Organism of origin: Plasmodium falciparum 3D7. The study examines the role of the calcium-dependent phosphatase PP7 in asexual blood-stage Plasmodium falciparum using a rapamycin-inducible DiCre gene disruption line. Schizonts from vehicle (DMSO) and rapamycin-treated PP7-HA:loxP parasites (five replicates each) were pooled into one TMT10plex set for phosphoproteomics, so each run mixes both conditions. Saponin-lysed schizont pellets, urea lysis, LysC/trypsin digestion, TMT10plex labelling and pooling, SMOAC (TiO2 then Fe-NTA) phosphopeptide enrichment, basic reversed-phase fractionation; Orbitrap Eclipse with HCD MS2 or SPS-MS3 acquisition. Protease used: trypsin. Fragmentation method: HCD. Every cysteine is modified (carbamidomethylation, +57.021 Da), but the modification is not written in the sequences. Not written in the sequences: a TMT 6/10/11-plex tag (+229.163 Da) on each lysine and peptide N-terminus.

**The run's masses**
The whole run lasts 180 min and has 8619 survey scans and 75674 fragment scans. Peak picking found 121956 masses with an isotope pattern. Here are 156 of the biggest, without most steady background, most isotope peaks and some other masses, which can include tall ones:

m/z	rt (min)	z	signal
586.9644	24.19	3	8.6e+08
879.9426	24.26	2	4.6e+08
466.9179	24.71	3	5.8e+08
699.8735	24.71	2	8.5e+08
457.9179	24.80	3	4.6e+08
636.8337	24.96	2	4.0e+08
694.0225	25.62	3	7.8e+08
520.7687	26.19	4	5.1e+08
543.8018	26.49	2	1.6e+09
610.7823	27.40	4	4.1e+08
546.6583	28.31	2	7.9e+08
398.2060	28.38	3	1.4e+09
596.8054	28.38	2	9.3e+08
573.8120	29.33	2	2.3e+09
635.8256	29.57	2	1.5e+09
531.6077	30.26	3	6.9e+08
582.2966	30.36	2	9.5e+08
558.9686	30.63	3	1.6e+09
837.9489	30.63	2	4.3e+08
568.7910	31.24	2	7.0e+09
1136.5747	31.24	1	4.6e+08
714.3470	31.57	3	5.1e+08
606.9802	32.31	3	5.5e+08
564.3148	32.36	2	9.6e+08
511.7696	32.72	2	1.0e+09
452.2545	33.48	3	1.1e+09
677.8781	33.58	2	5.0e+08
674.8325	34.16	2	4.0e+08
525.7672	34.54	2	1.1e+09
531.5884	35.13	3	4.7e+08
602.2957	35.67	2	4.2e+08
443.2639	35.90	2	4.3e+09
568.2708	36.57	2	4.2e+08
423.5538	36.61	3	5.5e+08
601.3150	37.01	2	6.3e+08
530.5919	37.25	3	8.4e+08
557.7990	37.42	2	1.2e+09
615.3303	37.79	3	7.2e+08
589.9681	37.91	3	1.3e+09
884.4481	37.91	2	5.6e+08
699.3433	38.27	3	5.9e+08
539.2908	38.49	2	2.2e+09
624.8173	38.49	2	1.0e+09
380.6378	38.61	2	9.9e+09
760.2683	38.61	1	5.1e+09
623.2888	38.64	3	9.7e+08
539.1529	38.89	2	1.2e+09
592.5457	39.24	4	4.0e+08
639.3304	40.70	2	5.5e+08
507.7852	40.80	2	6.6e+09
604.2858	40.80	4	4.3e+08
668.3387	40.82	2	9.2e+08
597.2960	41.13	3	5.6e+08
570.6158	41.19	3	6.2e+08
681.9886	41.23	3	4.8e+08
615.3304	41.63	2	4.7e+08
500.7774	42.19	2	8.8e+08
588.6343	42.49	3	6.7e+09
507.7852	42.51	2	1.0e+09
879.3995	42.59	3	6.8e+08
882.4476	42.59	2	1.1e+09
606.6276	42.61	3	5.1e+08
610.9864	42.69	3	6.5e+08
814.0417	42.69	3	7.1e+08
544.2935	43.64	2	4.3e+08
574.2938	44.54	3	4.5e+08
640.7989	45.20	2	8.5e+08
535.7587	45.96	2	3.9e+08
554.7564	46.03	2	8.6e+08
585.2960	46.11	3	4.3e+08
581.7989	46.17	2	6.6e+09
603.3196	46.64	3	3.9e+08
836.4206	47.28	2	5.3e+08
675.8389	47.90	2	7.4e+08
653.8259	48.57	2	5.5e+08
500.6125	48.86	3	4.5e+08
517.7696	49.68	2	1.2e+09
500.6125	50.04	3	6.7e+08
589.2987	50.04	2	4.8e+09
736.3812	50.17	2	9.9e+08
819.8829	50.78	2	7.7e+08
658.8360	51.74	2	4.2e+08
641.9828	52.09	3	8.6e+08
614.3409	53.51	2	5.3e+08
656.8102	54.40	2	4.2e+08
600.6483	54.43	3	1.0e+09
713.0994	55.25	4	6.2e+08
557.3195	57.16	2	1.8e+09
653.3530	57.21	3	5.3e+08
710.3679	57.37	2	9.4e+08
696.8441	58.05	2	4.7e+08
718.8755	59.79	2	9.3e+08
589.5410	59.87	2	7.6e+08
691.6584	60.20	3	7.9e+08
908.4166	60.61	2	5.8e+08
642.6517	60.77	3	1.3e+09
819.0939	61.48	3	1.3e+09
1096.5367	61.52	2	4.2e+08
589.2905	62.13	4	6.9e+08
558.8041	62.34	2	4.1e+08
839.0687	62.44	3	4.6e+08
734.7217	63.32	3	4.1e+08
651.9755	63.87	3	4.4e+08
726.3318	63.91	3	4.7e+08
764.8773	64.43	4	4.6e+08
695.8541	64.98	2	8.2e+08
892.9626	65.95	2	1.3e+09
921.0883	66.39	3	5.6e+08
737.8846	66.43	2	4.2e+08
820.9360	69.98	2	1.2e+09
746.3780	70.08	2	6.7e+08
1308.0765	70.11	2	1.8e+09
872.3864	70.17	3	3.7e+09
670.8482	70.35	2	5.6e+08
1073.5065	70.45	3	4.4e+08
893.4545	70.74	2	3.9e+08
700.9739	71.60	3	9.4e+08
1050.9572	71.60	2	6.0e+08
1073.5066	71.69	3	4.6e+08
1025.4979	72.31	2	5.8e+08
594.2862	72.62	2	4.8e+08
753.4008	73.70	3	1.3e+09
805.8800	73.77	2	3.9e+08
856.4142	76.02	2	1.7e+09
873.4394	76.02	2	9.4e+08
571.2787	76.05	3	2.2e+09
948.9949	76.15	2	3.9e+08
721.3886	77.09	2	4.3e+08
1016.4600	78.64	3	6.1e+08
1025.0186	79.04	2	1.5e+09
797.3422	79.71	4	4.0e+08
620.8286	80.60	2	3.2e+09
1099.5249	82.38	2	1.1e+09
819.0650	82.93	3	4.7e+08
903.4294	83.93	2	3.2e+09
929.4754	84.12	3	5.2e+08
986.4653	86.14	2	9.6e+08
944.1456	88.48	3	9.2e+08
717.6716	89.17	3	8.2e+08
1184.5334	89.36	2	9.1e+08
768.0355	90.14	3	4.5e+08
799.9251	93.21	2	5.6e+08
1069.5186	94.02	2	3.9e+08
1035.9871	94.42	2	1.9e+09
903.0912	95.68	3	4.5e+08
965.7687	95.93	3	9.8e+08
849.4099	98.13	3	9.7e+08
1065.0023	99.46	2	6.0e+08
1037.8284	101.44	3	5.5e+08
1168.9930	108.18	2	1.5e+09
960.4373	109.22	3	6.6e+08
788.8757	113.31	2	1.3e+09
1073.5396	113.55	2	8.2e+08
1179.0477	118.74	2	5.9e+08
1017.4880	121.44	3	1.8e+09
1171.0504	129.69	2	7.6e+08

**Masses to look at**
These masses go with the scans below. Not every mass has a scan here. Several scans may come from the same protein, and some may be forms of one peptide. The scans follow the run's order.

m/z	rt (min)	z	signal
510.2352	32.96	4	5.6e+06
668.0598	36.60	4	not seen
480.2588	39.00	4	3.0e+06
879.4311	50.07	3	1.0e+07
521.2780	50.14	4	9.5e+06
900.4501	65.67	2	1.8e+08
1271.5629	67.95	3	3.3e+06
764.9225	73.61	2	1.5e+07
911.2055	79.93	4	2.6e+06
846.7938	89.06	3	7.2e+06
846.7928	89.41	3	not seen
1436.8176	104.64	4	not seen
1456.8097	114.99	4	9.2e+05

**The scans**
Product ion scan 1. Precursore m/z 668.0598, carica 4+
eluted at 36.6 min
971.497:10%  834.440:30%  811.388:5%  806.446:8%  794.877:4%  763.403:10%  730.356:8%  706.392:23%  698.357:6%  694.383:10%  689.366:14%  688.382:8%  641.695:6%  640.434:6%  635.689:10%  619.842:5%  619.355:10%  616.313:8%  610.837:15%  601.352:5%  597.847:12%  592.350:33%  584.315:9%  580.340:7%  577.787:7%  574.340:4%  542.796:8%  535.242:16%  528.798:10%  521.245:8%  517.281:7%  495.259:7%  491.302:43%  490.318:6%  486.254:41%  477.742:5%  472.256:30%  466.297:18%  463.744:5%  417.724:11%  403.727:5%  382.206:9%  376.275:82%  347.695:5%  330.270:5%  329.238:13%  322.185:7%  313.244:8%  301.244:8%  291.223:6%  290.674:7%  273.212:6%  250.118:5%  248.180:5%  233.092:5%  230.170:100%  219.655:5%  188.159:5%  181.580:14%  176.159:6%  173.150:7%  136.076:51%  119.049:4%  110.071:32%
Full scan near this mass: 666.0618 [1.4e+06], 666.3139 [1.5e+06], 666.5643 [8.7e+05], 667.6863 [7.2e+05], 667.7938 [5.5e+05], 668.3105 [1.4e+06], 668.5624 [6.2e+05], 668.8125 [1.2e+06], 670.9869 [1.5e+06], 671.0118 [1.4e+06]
Peak identities:
m/z 376.275: y_1
m/z 491.302: y_2
m/z 592.350: y_3
m/z 706.392: y_4
m/z 329.238: b_1
m/z 466.297: b_2
m/z 580.340: b_3
m/z 290.674: b_3^2
m/z 694.383: b_4
m/z 347.695: b_4^2
m/z 535.242: b_7^2
m/z 574.340: y_3-H2O
m/z 688.382: y_4-H2O
m/z 689.366: y_4-NH3
m/z 763.403: b_5-H3PO4
m/z 382.206: b_5-H3PO4^2
m/z 834.440: b_6-H3PO4
m/z 417.724: b_6-H3PO4^2
m/z 971.497: b_7-H3PO4
m/z 486.254: b_7-H3PO4^2
m/z 542.796: b_8-H3PO4^2
m/z 616.313: b_9-H3PO4^2
m/z 730.356: b_11-H3PO4^2
m/z 794.877: b_12-H3PO4^2
m/z 301.244: a_1
m/z 322.185: int. AHI
m/z 110.071: immonium H
m/z 136.076: immonium Y
m/z 230.170: cleaved tag
First choice: VHNNS[Phospho]AHIM[Oxidation]NNENYNTDK (99%)
From: NTF2 domain-containing protein (PF3D7_1423700, Q8ILL5)

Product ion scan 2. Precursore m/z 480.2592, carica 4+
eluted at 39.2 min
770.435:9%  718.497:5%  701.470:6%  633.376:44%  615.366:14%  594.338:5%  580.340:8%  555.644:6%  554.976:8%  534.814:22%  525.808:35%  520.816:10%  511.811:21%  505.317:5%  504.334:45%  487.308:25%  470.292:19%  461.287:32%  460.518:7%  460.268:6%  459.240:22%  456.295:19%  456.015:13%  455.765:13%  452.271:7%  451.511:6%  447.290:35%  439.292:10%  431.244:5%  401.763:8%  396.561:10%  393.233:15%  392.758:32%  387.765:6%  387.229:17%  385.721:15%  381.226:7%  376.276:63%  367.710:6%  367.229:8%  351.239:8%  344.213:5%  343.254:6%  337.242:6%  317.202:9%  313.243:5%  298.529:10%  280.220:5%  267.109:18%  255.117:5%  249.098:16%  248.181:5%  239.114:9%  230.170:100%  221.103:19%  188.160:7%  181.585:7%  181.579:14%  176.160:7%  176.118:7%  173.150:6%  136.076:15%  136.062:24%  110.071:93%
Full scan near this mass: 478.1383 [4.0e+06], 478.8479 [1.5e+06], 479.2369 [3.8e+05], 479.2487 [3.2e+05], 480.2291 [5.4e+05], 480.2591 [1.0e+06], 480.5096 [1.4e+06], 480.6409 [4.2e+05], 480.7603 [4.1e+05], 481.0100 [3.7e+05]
Peak identities:
m/z 376.276: y_1
m/z 504.334: y_2
m/z 633.376: y_3
m/z 770.435: y_4
m/z 385.721: y_4^2
m/z 701.470: b_2
m/z 351.239: b_2^2
m/z 487.308: y_2-NH3
m/z 615.366: y_3-H2O
m/z 392.758: b_3-H3PO4^2
m/z 461.287: b_4-H3PO4^2
m/z 525.808: b_5-H3PO4^2
m/z 594.338: b_6-H3PO4^2
m/z 455.765: parent-H3PO4^4
m/z 239.114: int. HE-CO
m/z 249.098: int. HE-H2O
m/z 267.109: int. HE
m/z 110.071: immonium H
m/z 230.170: cleaved tag
m/z 456.015: parent-H3PO4^4 iso1
First choice: KNT[Phospho]HEHEQK (99%)
From: NTF2 domain-containing protein (PF3D7_1423700, Q8ILL5)

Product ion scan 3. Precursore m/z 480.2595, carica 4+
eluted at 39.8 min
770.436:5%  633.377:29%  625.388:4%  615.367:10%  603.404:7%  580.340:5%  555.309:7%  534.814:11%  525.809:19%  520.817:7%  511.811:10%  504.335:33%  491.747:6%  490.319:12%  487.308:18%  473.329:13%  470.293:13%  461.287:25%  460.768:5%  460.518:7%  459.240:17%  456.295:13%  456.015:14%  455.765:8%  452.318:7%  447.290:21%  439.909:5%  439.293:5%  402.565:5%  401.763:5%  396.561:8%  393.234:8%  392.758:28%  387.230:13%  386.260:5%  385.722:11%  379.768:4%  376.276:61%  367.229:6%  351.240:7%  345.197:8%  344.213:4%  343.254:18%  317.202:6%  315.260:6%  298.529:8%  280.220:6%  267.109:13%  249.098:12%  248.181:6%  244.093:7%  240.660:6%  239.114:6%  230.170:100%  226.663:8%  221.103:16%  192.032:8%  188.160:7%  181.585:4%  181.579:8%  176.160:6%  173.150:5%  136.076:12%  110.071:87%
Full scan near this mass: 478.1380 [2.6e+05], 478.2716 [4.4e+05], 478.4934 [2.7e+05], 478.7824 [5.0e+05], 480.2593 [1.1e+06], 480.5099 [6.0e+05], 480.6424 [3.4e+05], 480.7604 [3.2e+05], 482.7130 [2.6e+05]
The same precursor as scan 2. Shared peaks include that scan's b_2^2, y_1, y_2, y_3, y_4 and y_4^2.
Peak identities:
m/z 376.276: y_1
m/z 504.335: y_2
m/z 633.377: y_3
m/z 770.436: y_4
m/z 385.722: y_4^2
m/z 351.240: b_2^2
m/z 487.308: y_2-NH3
m/z 615.367: y_3-H2O
m/z 392.758: b_3-H3PO4^2
m/z 461.287: b_4-H3PO4^2
m/z 525.809: b_5-H3PO4^2
m/z 455.765: parent-H3PO4^4
m/z 110.071: immonium H
m/z 230.170: cleaved tag
m/z 456.015: parent-H3PO4^4 iso1
First choice: KNT[Phospho]HEHEQK (99%)
From: NTF2 domain-containing protein (PF3D7_1423700, Q8ILL5)

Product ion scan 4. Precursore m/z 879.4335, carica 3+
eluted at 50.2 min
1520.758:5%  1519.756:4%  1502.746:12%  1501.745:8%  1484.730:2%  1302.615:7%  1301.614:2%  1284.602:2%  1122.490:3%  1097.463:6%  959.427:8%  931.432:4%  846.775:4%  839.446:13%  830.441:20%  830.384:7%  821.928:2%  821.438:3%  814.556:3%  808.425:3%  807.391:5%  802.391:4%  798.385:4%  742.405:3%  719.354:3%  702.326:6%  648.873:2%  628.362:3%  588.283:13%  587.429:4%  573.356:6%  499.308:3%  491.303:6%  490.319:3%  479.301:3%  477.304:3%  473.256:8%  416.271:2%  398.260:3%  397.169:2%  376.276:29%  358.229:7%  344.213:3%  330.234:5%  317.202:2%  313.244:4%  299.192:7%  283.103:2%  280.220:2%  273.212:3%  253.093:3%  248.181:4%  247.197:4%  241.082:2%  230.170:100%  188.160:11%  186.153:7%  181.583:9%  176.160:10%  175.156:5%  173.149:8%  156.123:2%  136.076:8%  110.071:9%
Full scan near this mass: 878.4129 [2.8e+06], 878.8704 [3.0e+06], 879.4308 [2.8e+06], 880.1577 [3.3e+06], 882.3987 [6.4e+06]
Peak identities:
m/z 376.276: y_1
m/z 358.229: b_1
m/z 473.256: b_2
m/z 588.283: b_3
m/z 702.326: b_4
m/z 830.384: b_5
m/z 959.427: b_6
m/z 1122.490: b_7
m/z 330.234: a_1
m/z 802.391: a_5
m/z 931.432: a_6
m/z 136.076: immonium Y
m/z 230.170: cleaved tag
First choice: QDDNQEYIT[Phospho]EENNKK selected as M+1 (85%) / QDDNQEY[Phospho]ITEENNKK selected as M+1 (5%)
Positional isomers that this scan does not fully resolve.
From: NTF2 domain-containing protein (PF3D7_1423700, Q8ILL5)

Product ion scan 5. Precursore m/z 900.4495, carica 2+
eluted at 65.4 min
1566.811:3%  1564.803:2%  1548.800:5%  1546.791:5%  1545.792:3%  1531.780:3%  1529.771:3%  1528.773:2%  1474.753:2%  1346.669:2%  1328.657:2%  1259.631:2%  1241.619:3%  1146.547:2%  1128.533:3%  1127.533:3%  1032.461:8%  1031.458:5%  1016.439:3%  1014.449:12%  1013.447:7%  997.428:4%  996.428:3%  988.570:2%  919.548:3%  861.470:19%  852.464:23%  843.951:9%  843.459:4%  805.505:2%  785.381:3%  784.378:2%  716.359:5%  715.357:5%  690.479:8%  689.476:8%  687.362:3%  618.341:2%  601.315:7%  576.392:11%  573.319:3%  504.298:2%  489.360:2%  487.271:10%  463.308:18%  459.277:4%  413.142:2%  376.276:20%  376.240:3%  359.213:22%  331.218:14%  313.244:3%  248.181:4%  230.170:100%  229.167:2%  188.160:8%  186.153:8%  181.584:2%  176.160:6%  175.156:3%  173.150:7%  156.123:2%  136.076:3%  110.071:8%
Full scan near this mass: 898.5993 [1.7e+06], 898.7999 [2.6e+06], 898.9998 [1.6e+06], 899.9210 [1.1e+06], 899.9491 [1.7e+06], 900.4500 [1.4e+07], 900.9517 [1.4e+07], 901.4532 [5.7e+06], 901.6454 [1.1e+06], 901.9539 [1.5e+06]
Peak identities:
m/z 376.276: y_1
m/z 463.308: y_2
m/z 576.392: y_3
m/z 689.476: y_4
m/z 359.213: b_1
m/z 487.271: b_2
m/z 601.315: b_3
m/z 715.357: b_4
m/z 784.378: b_5-H3PO4
m/z 1013.447: b_7-H3PO4
m/z 331.218: a_1
m/z 459.277: a_2
m/z 573.319: a_3
m/z 687.362: a_4
m/z 230.170: cleaved tag
First choice: EQNNS[Phospho]NDILSK (99%)
From: NTF2 domain-containing protein (PF3D7_1423700, Q8ILL5)

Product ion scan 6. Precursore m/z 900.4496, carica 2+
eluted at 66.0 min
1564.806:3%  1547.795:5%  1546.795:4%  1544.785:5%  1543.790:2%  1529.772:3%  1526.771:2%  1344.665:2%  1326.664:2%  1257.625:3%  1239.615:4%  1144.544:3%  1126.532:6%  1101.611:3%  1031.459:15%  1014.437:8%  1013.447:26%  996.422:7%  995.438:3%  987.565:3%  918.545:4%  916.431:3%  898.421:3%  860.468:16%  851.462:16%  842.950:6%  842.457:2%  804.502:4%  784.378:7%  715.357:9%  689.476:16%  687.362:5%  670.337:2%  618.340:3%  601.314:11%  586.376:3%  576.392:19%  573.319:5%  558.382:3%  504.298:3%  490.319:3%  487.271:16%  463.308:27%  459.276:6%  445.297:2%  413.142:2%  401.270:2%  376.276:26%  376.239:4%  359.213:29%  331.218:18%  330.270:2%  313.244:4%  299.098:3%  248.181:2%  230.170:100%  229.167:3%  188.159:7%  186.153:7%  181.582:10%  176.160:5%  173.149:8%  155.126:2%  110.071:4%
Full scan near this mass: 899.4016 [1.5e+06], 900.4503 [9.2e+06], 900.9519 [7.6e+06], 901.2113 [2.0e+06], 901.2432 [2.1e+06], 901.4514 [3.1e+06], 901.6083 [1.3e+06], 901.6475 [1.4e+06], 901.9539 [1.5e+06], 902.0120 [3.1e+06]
Same precursor as scan 5. Recurring here: that scan's b_1, b_2, b_3, b_4, y_1, y_2, y_3 and y_4.
Peak identities:
m/z 376.276: y_1
m/z 463.308: y_2
m/z 576.392: y_3
m/z 689.476: y_4
m/z 804.502: y_5
m/z 918.545: y_6
m/z 359.213: b_1
m/z 487.271: b_2
m/z 601.314: b_3
m/z 715.357: b_4
m/z 445.297: y_2-H2O
m/z 558.382: y_3-H2O
m/z 987.565: y_7-H3PO4
m/z 1101.611: y_8-H3PO4
m/z 784.378: b_5-H3PO4
m/z 898.421: b_6-H3PO4
m/z 1013.447: b_7-H3PO4
m/z 1126.532: b_8-H3PO4
m/z 1239.615: b_9-H3PO4
m/z 331.218: a_1
m/z 459.276: a_2
m/z 573.319: a_3
m/z 687.362: a_4
m/z 851.462: parent-H3PO4^2
m/z 230.170: cleaved tag
First choice: EQNNS[Phospho]NDILSK (99%)
From: NTF2 domain-containing protein (PF3D7_1423700, Q8ILL5)

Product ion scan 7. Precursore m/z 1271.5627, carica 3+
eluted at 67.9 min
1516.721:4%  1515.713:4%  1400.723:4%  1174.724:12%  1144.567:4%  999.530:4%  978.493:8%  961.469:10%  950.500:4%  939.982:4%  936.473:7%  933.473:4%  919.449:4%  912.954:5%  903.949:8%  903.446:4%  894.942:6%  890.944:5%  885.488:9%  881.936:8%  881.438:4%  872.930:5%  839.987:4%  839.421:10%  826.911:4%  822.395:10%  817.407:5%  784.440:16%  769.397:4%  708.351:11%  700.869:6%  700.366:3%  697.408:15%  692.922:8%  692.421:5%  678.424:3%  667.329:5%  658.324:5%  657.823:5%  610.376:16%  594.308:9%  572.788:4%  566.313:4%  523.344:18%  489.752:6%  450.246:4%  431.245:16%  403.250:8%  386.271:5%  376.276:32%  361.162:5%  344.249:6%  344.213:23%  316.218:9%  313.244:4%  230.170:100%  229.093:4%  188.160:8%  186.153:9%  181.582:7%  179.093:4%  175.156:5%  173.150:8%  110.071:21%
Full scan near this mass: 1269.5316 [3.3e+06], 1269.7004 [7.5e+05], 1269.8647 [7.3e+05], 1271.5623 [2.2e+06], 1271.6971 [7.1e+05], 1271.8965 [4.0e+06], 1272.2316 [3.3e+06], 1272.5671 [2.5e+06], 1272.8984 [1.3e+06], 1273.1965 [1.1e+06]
Peak identities:
m/z 376.276: y_1
m/z 523.344: y_2
m/z 610.376: y_3
m/z 697.408: y_4
m/z 784.440: y_5
m/z 885.488: y_6
m/z 999.530: y_7
m/z 1515.713: y_13
m/z 344.213: b_1
m/z 431.245: b_2
m/z 594.308: b_3
m/z 708.351: b_4
m/z 822.395: b_5
m/z 978.493: b_6
m/z 489.752: b_6^2
m/z 961.469: b_6-NH3
m/z 1144.567: b_8-H3PO4
m/z 572.788: b_8-H3PO4^2
m/z 316.218: a_1
m/z 403.250: a_2
m/z 566.313: a_3
m/z 950.500: a_6
m/z 229.093: int. NN
m/z 110.071: immonium H
m/z 230.170: cleaved tag
m/z 1516.721: y_13 iso1
First choice: NSYNNRPS[Phospho]TS[Phospho]IHS[Phospho]ATVVSSGGNNNTSSSFK (20%) / NSYNNRPS[Phospho]TS[Phospho]IHSAT[Phospho]VVSSGGNNNTSSSFK (15%) / NSYNNRPS[Phospho]T[Phospho]S[Phospho]IHSATVVSSGGNNNTSSSFK (15%) / NSYNNRPS[Phospho]T[Phospho]SIHS[Phospho]ATVVSSGGNNNTSSSFK (10%)
Positional isomers that this scan does not fully resolve.
From: NTF2 domain-containing protein (PF3D7_1423700, Q8ILL5), if the peptide is right

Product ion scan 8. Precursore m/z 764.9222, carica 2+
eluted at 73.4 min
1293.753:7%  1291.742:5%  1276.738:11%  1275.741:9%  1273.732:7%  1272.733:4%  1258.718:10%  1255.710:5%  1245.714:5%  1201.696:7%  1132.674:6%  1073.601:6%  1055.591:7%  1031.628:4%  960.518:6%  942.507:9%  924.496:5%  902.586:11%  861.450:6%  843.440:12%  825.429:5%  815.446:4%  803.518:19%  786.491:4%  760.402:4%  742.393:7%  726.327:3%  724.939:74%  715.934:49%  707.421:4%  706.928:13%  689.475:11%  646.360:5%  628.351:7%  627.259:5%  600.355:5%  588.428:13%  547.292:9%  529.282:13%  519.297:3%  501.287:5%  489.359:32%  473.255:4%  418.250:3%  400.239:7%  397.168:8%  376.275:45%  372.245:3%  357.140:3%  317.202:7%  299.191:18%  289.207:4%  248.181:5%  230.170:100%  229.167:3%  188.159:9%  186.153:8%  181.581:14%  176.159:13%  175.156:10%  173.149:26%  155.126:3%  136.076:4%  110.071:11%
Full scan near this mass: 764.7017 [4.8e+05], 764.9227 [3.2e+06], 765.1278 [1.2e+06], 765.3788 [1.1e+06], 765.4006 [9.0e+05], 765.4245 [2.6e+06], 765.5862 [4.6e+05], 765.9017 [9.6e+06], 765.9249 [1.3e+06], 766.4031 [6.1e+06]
Peak identities:
m/z 376.275: y_1
m/z 489.359: y_2
m/z 588.428: y_3
m/z 689.475: y_4
m/z 803.518: y_5
m/z 902.586: y_6
m/z 1031.628: y_7
m/z 1132.674: y_8
m/z 397.168: b_1
m/z 627.259: b_3
m/z 726.327: b_4
m/z 786.491: y_5-NH3
m/z 400.239: b_2-H3PO4
m/z 529.282: b_3-H3PO4
m/z 628.351: b_4-H3PO4
m/z 742.393: b_5-H3PO4
m/z 843.440: b_6-H3PO4
m/z 942.507: b_7-H3PO4
m/z 1055.591: b_8-H3PO4
m/z 715.934: parent-H3PO4^2
m/z 230.170: cleaved tag
First choice: S[Phospho]TEVNTVLK (98%)
From: NTF2 domain-containing protein (PF3D7_1423700, Q8ILL5)

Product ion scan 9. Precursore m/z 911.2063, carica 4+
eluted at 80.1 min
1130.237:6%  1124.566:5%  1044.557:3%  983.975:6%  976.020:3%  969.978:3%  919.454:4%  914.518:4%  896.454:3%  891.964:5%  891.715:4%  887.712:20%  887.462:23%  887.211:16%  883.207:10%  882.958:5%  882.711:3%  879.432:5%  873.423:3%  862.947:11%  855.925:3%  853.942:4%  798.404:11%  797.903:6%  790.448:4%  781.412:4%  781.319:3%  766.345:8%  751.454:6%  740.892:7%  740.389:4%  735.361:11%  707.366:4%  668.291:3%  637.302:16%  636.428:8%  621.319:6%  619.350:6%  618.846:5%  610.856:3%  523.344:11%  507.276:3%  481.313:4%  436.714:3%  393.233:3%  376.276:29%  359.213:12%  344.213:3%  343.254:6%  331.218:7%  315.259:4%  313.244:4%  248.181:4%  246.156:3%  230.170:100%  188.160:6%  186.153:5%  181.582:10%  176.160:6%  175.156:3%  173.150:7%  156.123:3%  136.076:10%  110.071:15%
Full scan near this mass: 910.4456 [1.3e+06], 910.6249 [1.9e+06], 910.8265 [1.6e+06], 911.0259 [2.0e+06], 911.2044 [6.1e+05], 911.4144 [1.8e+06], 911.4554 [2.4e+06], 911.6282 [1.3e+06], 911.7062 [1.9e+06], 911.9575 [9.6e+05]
Peak identities:
m/z 376.276: y_1
m/z 481.313: y_4^2
m/z 359.213: b_1
m/z 637.302: b_3
m/z 766.345: b_4
m/z 879.432: b_5
m/z 618.846: b_6^2
m/z 740.389: b_8^2
m/z 797.903: b_9^2
m/z 331.218: a_1
m/z 136.076: immonium Y
m/z 230.170: cleaved tag
m/z 619.350: b_6^2 iso1
m/z 798.404: b_9^2 iso1
First choice: EYDELKQDDNQEY[Phospho]ITEENNKK (50%) / EYDELKQDDNQEYIT[Phospho]EENNKK (40%)
Positional isomers that this scan does not fully resolve.
From: NTF2 domain-containing protein (PF3D7_1423700, Q8ILL5)

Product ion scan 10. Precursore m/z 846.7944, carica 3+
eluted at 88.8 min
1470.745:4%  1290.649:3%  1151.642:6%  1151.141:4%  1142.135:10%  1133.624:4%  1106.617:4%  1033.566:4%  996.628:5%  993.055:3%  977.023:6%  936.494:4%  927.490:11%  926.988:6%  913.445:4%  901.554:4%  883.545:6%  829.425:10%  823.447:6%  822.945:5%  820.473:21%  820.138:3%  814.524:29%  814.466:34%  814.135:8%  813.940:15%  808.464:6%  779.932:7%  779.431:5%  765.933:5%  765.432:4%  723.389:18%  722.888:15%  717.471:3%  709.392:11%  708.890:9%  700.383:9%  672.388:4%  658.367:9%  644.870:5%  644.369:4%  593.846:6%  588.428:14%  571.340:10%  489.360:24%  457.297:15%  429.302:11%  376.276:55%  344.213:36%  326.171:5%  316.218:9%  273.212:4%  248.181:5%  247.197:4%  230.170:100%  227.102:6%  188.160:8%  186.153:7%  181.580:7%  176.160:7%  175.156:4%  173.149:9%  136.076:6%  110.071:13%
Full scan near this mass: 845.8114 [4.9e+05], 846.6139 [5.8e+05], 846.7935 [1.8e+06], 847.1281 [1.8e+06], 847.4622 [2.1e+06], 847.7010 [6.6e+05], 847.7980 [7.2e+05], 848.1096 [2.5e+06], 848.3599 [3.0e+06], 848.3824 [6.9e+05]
Peak identities:
m/z 376.276: y_1
m/z 489.360: y_2
m/z 588.428: y_3
m/z 717.471: y_4
m/z 814.524: y_5
m/z 344.213: b_1
m/z 457.297: b_2
m/z 571.340: b_3
m/z 700.383: b_4
m/z 829.425: b_5
m/z 593.846: b_6^2
m/z 658.367: b_7^2
m/z 722.888: b_8^2
m/z 779.431: b_9^2
m/z 883.545: y_6-H3PO4
m/z 996.628: y_7-H3PO4
m/z 813.940: b_10-H3PO4^2
m/z 926.988: b_12-H3PO4^2
m/z 316.218: a_1
m/z 429.302: a_2
m/z 672.388: a_4
m/z 814.135: parent-H3PO4^3
m/z 227.102: int. PE
m/z 326.171: int. PEV
m/z 230.170: cleaved tag
m/z 723.389: b_8^2 iso1
m/z 779.932: b_9^2 iso1
m/z 927.490: b_12-H3PO4^2 iso1
First choice: NINEEKEELS[Phospho]PEVIK (99%)
From: NTF2 domain-containing protein (PF3D7_1423700, Q8ILL5)

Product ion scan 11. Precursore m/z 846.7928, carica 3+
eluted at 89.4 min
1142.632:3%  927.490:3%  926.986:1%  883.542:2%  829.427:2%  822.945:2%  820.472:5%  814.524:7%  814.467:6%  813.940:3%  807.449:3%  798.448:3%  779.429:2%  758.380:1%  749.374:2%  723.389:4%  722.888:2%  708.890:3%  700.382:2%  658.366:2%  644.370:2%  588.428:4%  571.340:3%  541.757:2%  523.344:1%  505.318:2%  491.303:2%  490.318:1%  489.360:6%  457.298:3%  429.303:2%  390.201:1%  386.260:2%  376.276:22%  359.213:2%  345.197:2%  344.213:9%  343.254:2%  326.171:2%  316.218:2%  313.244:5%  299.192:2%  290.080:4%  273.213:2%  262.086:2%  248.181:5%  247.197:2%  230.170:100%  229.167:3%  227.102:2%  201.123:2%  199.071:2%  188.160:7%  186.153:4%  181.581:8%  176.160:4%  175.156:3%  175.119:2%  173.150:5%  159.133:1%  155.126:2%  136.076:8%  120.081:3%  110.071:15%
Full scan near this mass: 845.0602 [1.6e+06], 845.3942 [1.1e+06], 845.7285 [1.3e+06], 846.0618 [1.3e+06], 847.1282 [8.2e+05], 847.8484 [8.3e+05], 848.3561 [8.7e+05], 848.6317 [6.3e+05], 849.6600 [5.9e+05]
Same precursor as scan 10. Shared peaks include scan 10's b_5, b_7^2, b_8^2, b_9^2, y_1, y_2, y_3 and y_5.
Peak identities:
m/z 376.276: y_1
m/z 489.360: y_2
m/z 588.428: y_3
m/z 814.524: y_5
m/z 344.213: b_1
m/z 457.298: b_2
m/z 571.340: b_3
m/z 700.382: b_4
m/z 829.427: b_5
m/z 658.366: b_7^2
m/z 722.888: b_8^2
m/z 779.429: b_9^2
m/z 883.542: y_6-H3PO4
m/z 813.940: b_10-H3PO4^2
m/z 926.986: b_12-H3PO4^2
m/z 316.218: a_1
m/z 429.303: a_2
m/z 326.171: int. PEV
m/z 230.170: cleaved tag
First choice: NINEEKEELS[Phospho]PEVIK (99%)
From: NTF2 domain-containing protein (PF3D7_1423700, Q8ILL5)

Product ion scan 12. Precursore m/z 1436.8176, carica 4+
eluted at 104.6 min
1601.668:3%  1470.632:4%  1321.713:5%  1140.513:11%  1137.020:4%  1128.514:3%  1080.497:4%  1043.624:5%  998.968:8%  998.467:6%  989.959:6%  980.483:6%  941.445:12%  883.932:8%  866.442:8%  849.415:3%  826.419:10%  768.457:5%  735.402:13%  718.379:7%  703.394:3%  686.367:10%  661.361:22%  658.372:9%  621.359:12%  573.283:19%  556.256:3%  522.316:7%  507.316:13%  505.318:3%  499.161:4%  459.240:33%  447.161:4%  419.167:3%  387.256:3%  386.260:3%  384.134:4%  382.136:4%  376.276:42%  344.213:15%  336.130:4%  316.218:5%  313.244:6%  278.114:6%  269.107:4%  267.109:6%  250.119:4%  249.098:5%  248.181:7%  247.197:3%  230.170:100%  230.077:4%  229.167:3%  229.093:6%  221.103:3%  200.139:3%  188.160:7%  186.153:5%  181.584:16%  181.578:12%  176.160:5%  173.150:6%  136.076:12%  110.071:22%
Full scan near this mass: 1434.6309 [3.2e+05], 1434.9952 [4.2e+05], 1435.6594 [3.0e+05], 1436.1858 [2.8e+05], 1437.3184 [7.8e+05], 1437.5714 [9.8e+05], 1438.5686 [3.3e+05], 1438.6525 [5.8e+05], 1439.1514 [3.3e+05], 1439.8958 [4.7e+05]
Peak identities:
m/z 376.276: y_1
m/z 507.316: y_2
m/z 621.359: y_3
m/z 735.402: y_4
m/z 866.442: y_5
m/z 980.483: y_6
m/z 1140.513: y_7
m/z 344.213: b_1
m/z 459.240: b_2
m/z 573.283: b_3
m/z 686.367: b_4
m/z 1043.624: b_5
m/z 522.316: b_5^2
m/z 1321.713: b_7
m/z 661.361: b_7^2
m/z 718.379: b_8^2
m/z 826.419: b_10^2
m/z 883.932: b_11^2
m/z 941.445: b_12^2
m/z 998.467: b_13^2
m/z 1137.020: b_15^2
m/z 849.415: y_5-NH3
m/z 556.256: b_3-NH3
m/z 989.959: b_13-NH3^2
m/z 1128.514: b_15-NH3^2
m/z 316.218: a_1
m/z 658.372: a_4
m/z 229.093: int. NN
m/z 230.077: int. DN
m/z 249.098: int. EH-H2O
m/z 250.119: int. NY-CO
m/z 267.109: int. EH
m/z 269.107: int. HM
m/z 278.114: int. NY
m/z 384.134: int. HMD
m/z 499.161: int. HMDD
m/z 110.071: immonium H
m/z 136.076: immonium Y
m/z 230.170: cleaved tag
m/z 998.968: b_13^2 iso1
First choice: NDNIKYDNTDDDNYNYNNINNT[Phospho]S[Phospho]NDES[Phospho]EHMDDVCNMNNMK (25%) / NDNIKYDNTDDDNYNY[Phospho]NNINNTS[Phospho]NDES[Phospho]EHMDDVCNMNNMK (20%) / NDNIKYDNTDDDNYNY[Phospho]NNINNT[Phospho]SNDES[Phospho]EHMDDVCNMNNMK (10%) / NDNIKYDNTDDDNYNY[Phospho]NNINNT[Phospho]S[Phospho]NDESEHMDDVCNMNNMK (10%)
Positional isomers that this scan does not fully resolve.
From: NTF2 domain-containing protein (PF3D7_1423700, Q8ILL5), if the peptide is right

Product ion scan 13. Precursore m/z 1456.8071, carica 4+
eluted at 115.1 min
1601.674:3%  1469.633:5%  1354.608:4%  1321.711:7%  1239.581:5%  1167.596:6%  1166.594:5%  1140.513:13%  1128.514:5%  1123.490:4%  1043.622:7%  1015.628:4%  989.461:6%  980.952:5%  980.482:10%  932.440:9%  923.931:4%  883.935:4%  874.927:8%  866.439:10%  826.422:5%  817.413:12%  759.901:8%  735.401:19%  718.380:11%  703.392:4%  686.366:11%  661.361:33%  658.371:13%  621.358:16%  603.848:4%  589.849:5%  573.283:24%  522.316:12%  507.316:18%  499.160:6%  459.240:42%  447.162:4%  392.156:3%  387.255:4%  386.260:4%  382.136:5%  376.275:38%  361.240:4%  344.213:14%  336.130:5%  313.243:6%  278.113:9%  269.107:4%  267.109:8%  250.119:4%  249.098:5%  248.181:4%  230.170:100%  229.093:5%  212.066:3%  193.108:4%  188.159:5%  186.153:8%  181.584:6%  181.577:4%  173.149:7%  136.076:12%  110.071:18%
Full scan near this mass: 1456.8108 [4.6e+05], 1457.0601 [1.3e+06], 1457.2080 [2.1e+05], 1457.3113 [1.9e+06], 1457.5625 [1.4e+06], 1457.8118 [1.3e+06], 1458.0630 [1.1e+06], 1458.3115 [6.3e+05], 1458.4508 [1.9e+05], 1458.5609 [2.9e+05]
Peak identities:
m/z 376.275: y_1
m/z 507.316: y_2
m/z 621.358: y_3
m/z 735.401: y_4
m/z 866.439: y_5
m/z 980.482: y_6
m/z 1140.513: y_7
m/z 1239.581: y_8
m/z 1354.608: y_9
m/z 1469.633: y_10
m/z 344.213: b_1
m/z 459.240: b_2
m/z 573.283: b_3
m/z 686.366: b_4
m/z 1043.622: b_5
m/z 522.316: b_5^2
m/z 603.848: b_6^2
m/z 1321.711: b_7
m/z 661.361: b_7^2
m/z 718.380: b_8^2
m/z 1123.490: y_7-NH3
m/z 759.901: b_9-H3PO4^2
m/z 817.413: b_10-H3PO4^2
m/z 874.927: b_11-H3PO4^2
m/z 932.440: b_12-H3PO4^2
m/z 989.461: b_13-H3PO4^2
m/z 658.371: a_4
m/z 1015.628: a_5
m/z 229.093: int. NN
m/z 249.098: int. EH-H2O
m/z 250.119: int. NY-CO
m/z 267.109: int. EH
m/z 269.107: int. HM
m/z 278.113: int. NY
m/z 392.156: int. NYN
m/z 499.160: int. HMDD
m/z 110.071: immonium H
m/z 136.076: immonium Y
m/z 230.170: cleaved tag
First choice: NDNIKYDNT[Phospho]DDDNYNYNNINNT[Phospho]S[Phospho]NDES[Phospho]EHMDDVCNMNNMK (20%) / NDNIKYDNT[Phospho]DDDNYNY[Phospho]NNINNTS[Phospho]NDES[Phospho]EHMDDVCNMNNMK (15%) / NDNIKYDNT[Phospho]DDDNYNY[Phospho]NNINNT[Phospho]SNDES[Phospho]EHMDDVCNMNNMK (10%) / NDNIKYDNT[Phospho]DDDNY[Phospho]NYNNINNTS[Phospho]NDES[Phospho]EHMDDVCNMNNMK (10%)
Positional isomers that this scan does not fully resolve.
From: NTF2 domain-containing protein (PF3D7_1423700, Q8ILL5), if the peptide is right

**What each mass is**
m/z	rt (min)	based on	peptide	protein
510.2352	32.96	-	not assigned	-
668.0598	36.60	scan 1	VHNNS[Phospho]AHIM[Oxidation]NNENYNTDK	NTF2 domain-containing protein (Q8ILL5)
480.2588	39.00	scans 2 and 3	KNT[Phospho]HEHEQK	NTF2 domain-containing protein (Q8ILL5)
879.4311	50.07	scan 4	QDDNQEYIT[Phospho]EENNKK selected as M+1 (site uncertain)	NTF2 domain-containing protein (Q8ILL5)
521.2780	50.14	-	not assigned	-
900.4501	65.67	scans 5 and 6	EQNNS[Phospho]NDILSK	NTF2 domain-containing protein (Q8ILL5)
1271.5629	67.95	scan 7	NSYNNRPS[Phospho]TS[Phospho]IHS[Phospho]ATVVSSGGNNNTSSSFK (only a guess)	NTF2 domain-containing protein (Q8ILL5), if the peptide is right
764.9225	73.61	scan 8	S[Phospho]TEVNTVLK	NTF2 domain-containing protein (Q8ILL5)
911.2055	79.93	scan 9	EYDELKQDDNQEY[Phospho]ITEENNKK (site uncertain)	NTF2 domain-containing protein (Q8ILL5)
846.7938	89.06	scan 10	NINEEKEELS[Phospho]PEVIK	NTF2 domain-containing protein (Q8ILL5)
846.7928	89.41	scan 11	NINEEKEELS[Phospho]PEVIK	NTF2 domain-containing protein (Q8ILL5)
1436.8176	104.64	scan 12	NDNIKYDNTDDDNYNYNNINNT[Phospho]S[Phospho]NDES[Phospho]EHMDDVCNMNNMK (only a guess)	NTF2 domain-containing protein (Q8ILL5), if the peptide is right
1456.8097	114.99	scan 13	NDNIKYDNT[Phospho]DDDNYNYNNINNT[Phospho]S[Phospho]NDES[Phospho]EHMDDVCNMNNMK (only a guess)	NTF2 domain-containing protein (Q8ILL5), if the peptide is right

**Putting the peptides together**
- Scans 1, 2, 3, 4, 5, 6, 8, 9, 10 and 11: 7 peptides of NTF2 domain-containing protein (PF3D7_1423700, Q8ILL5). These scans cover residues 683-700, 1112-1126, 1225-1242, 1244-1254 and 1339-1359 of its 1558 residues. Scans 7, 12 and 13 may belong here too.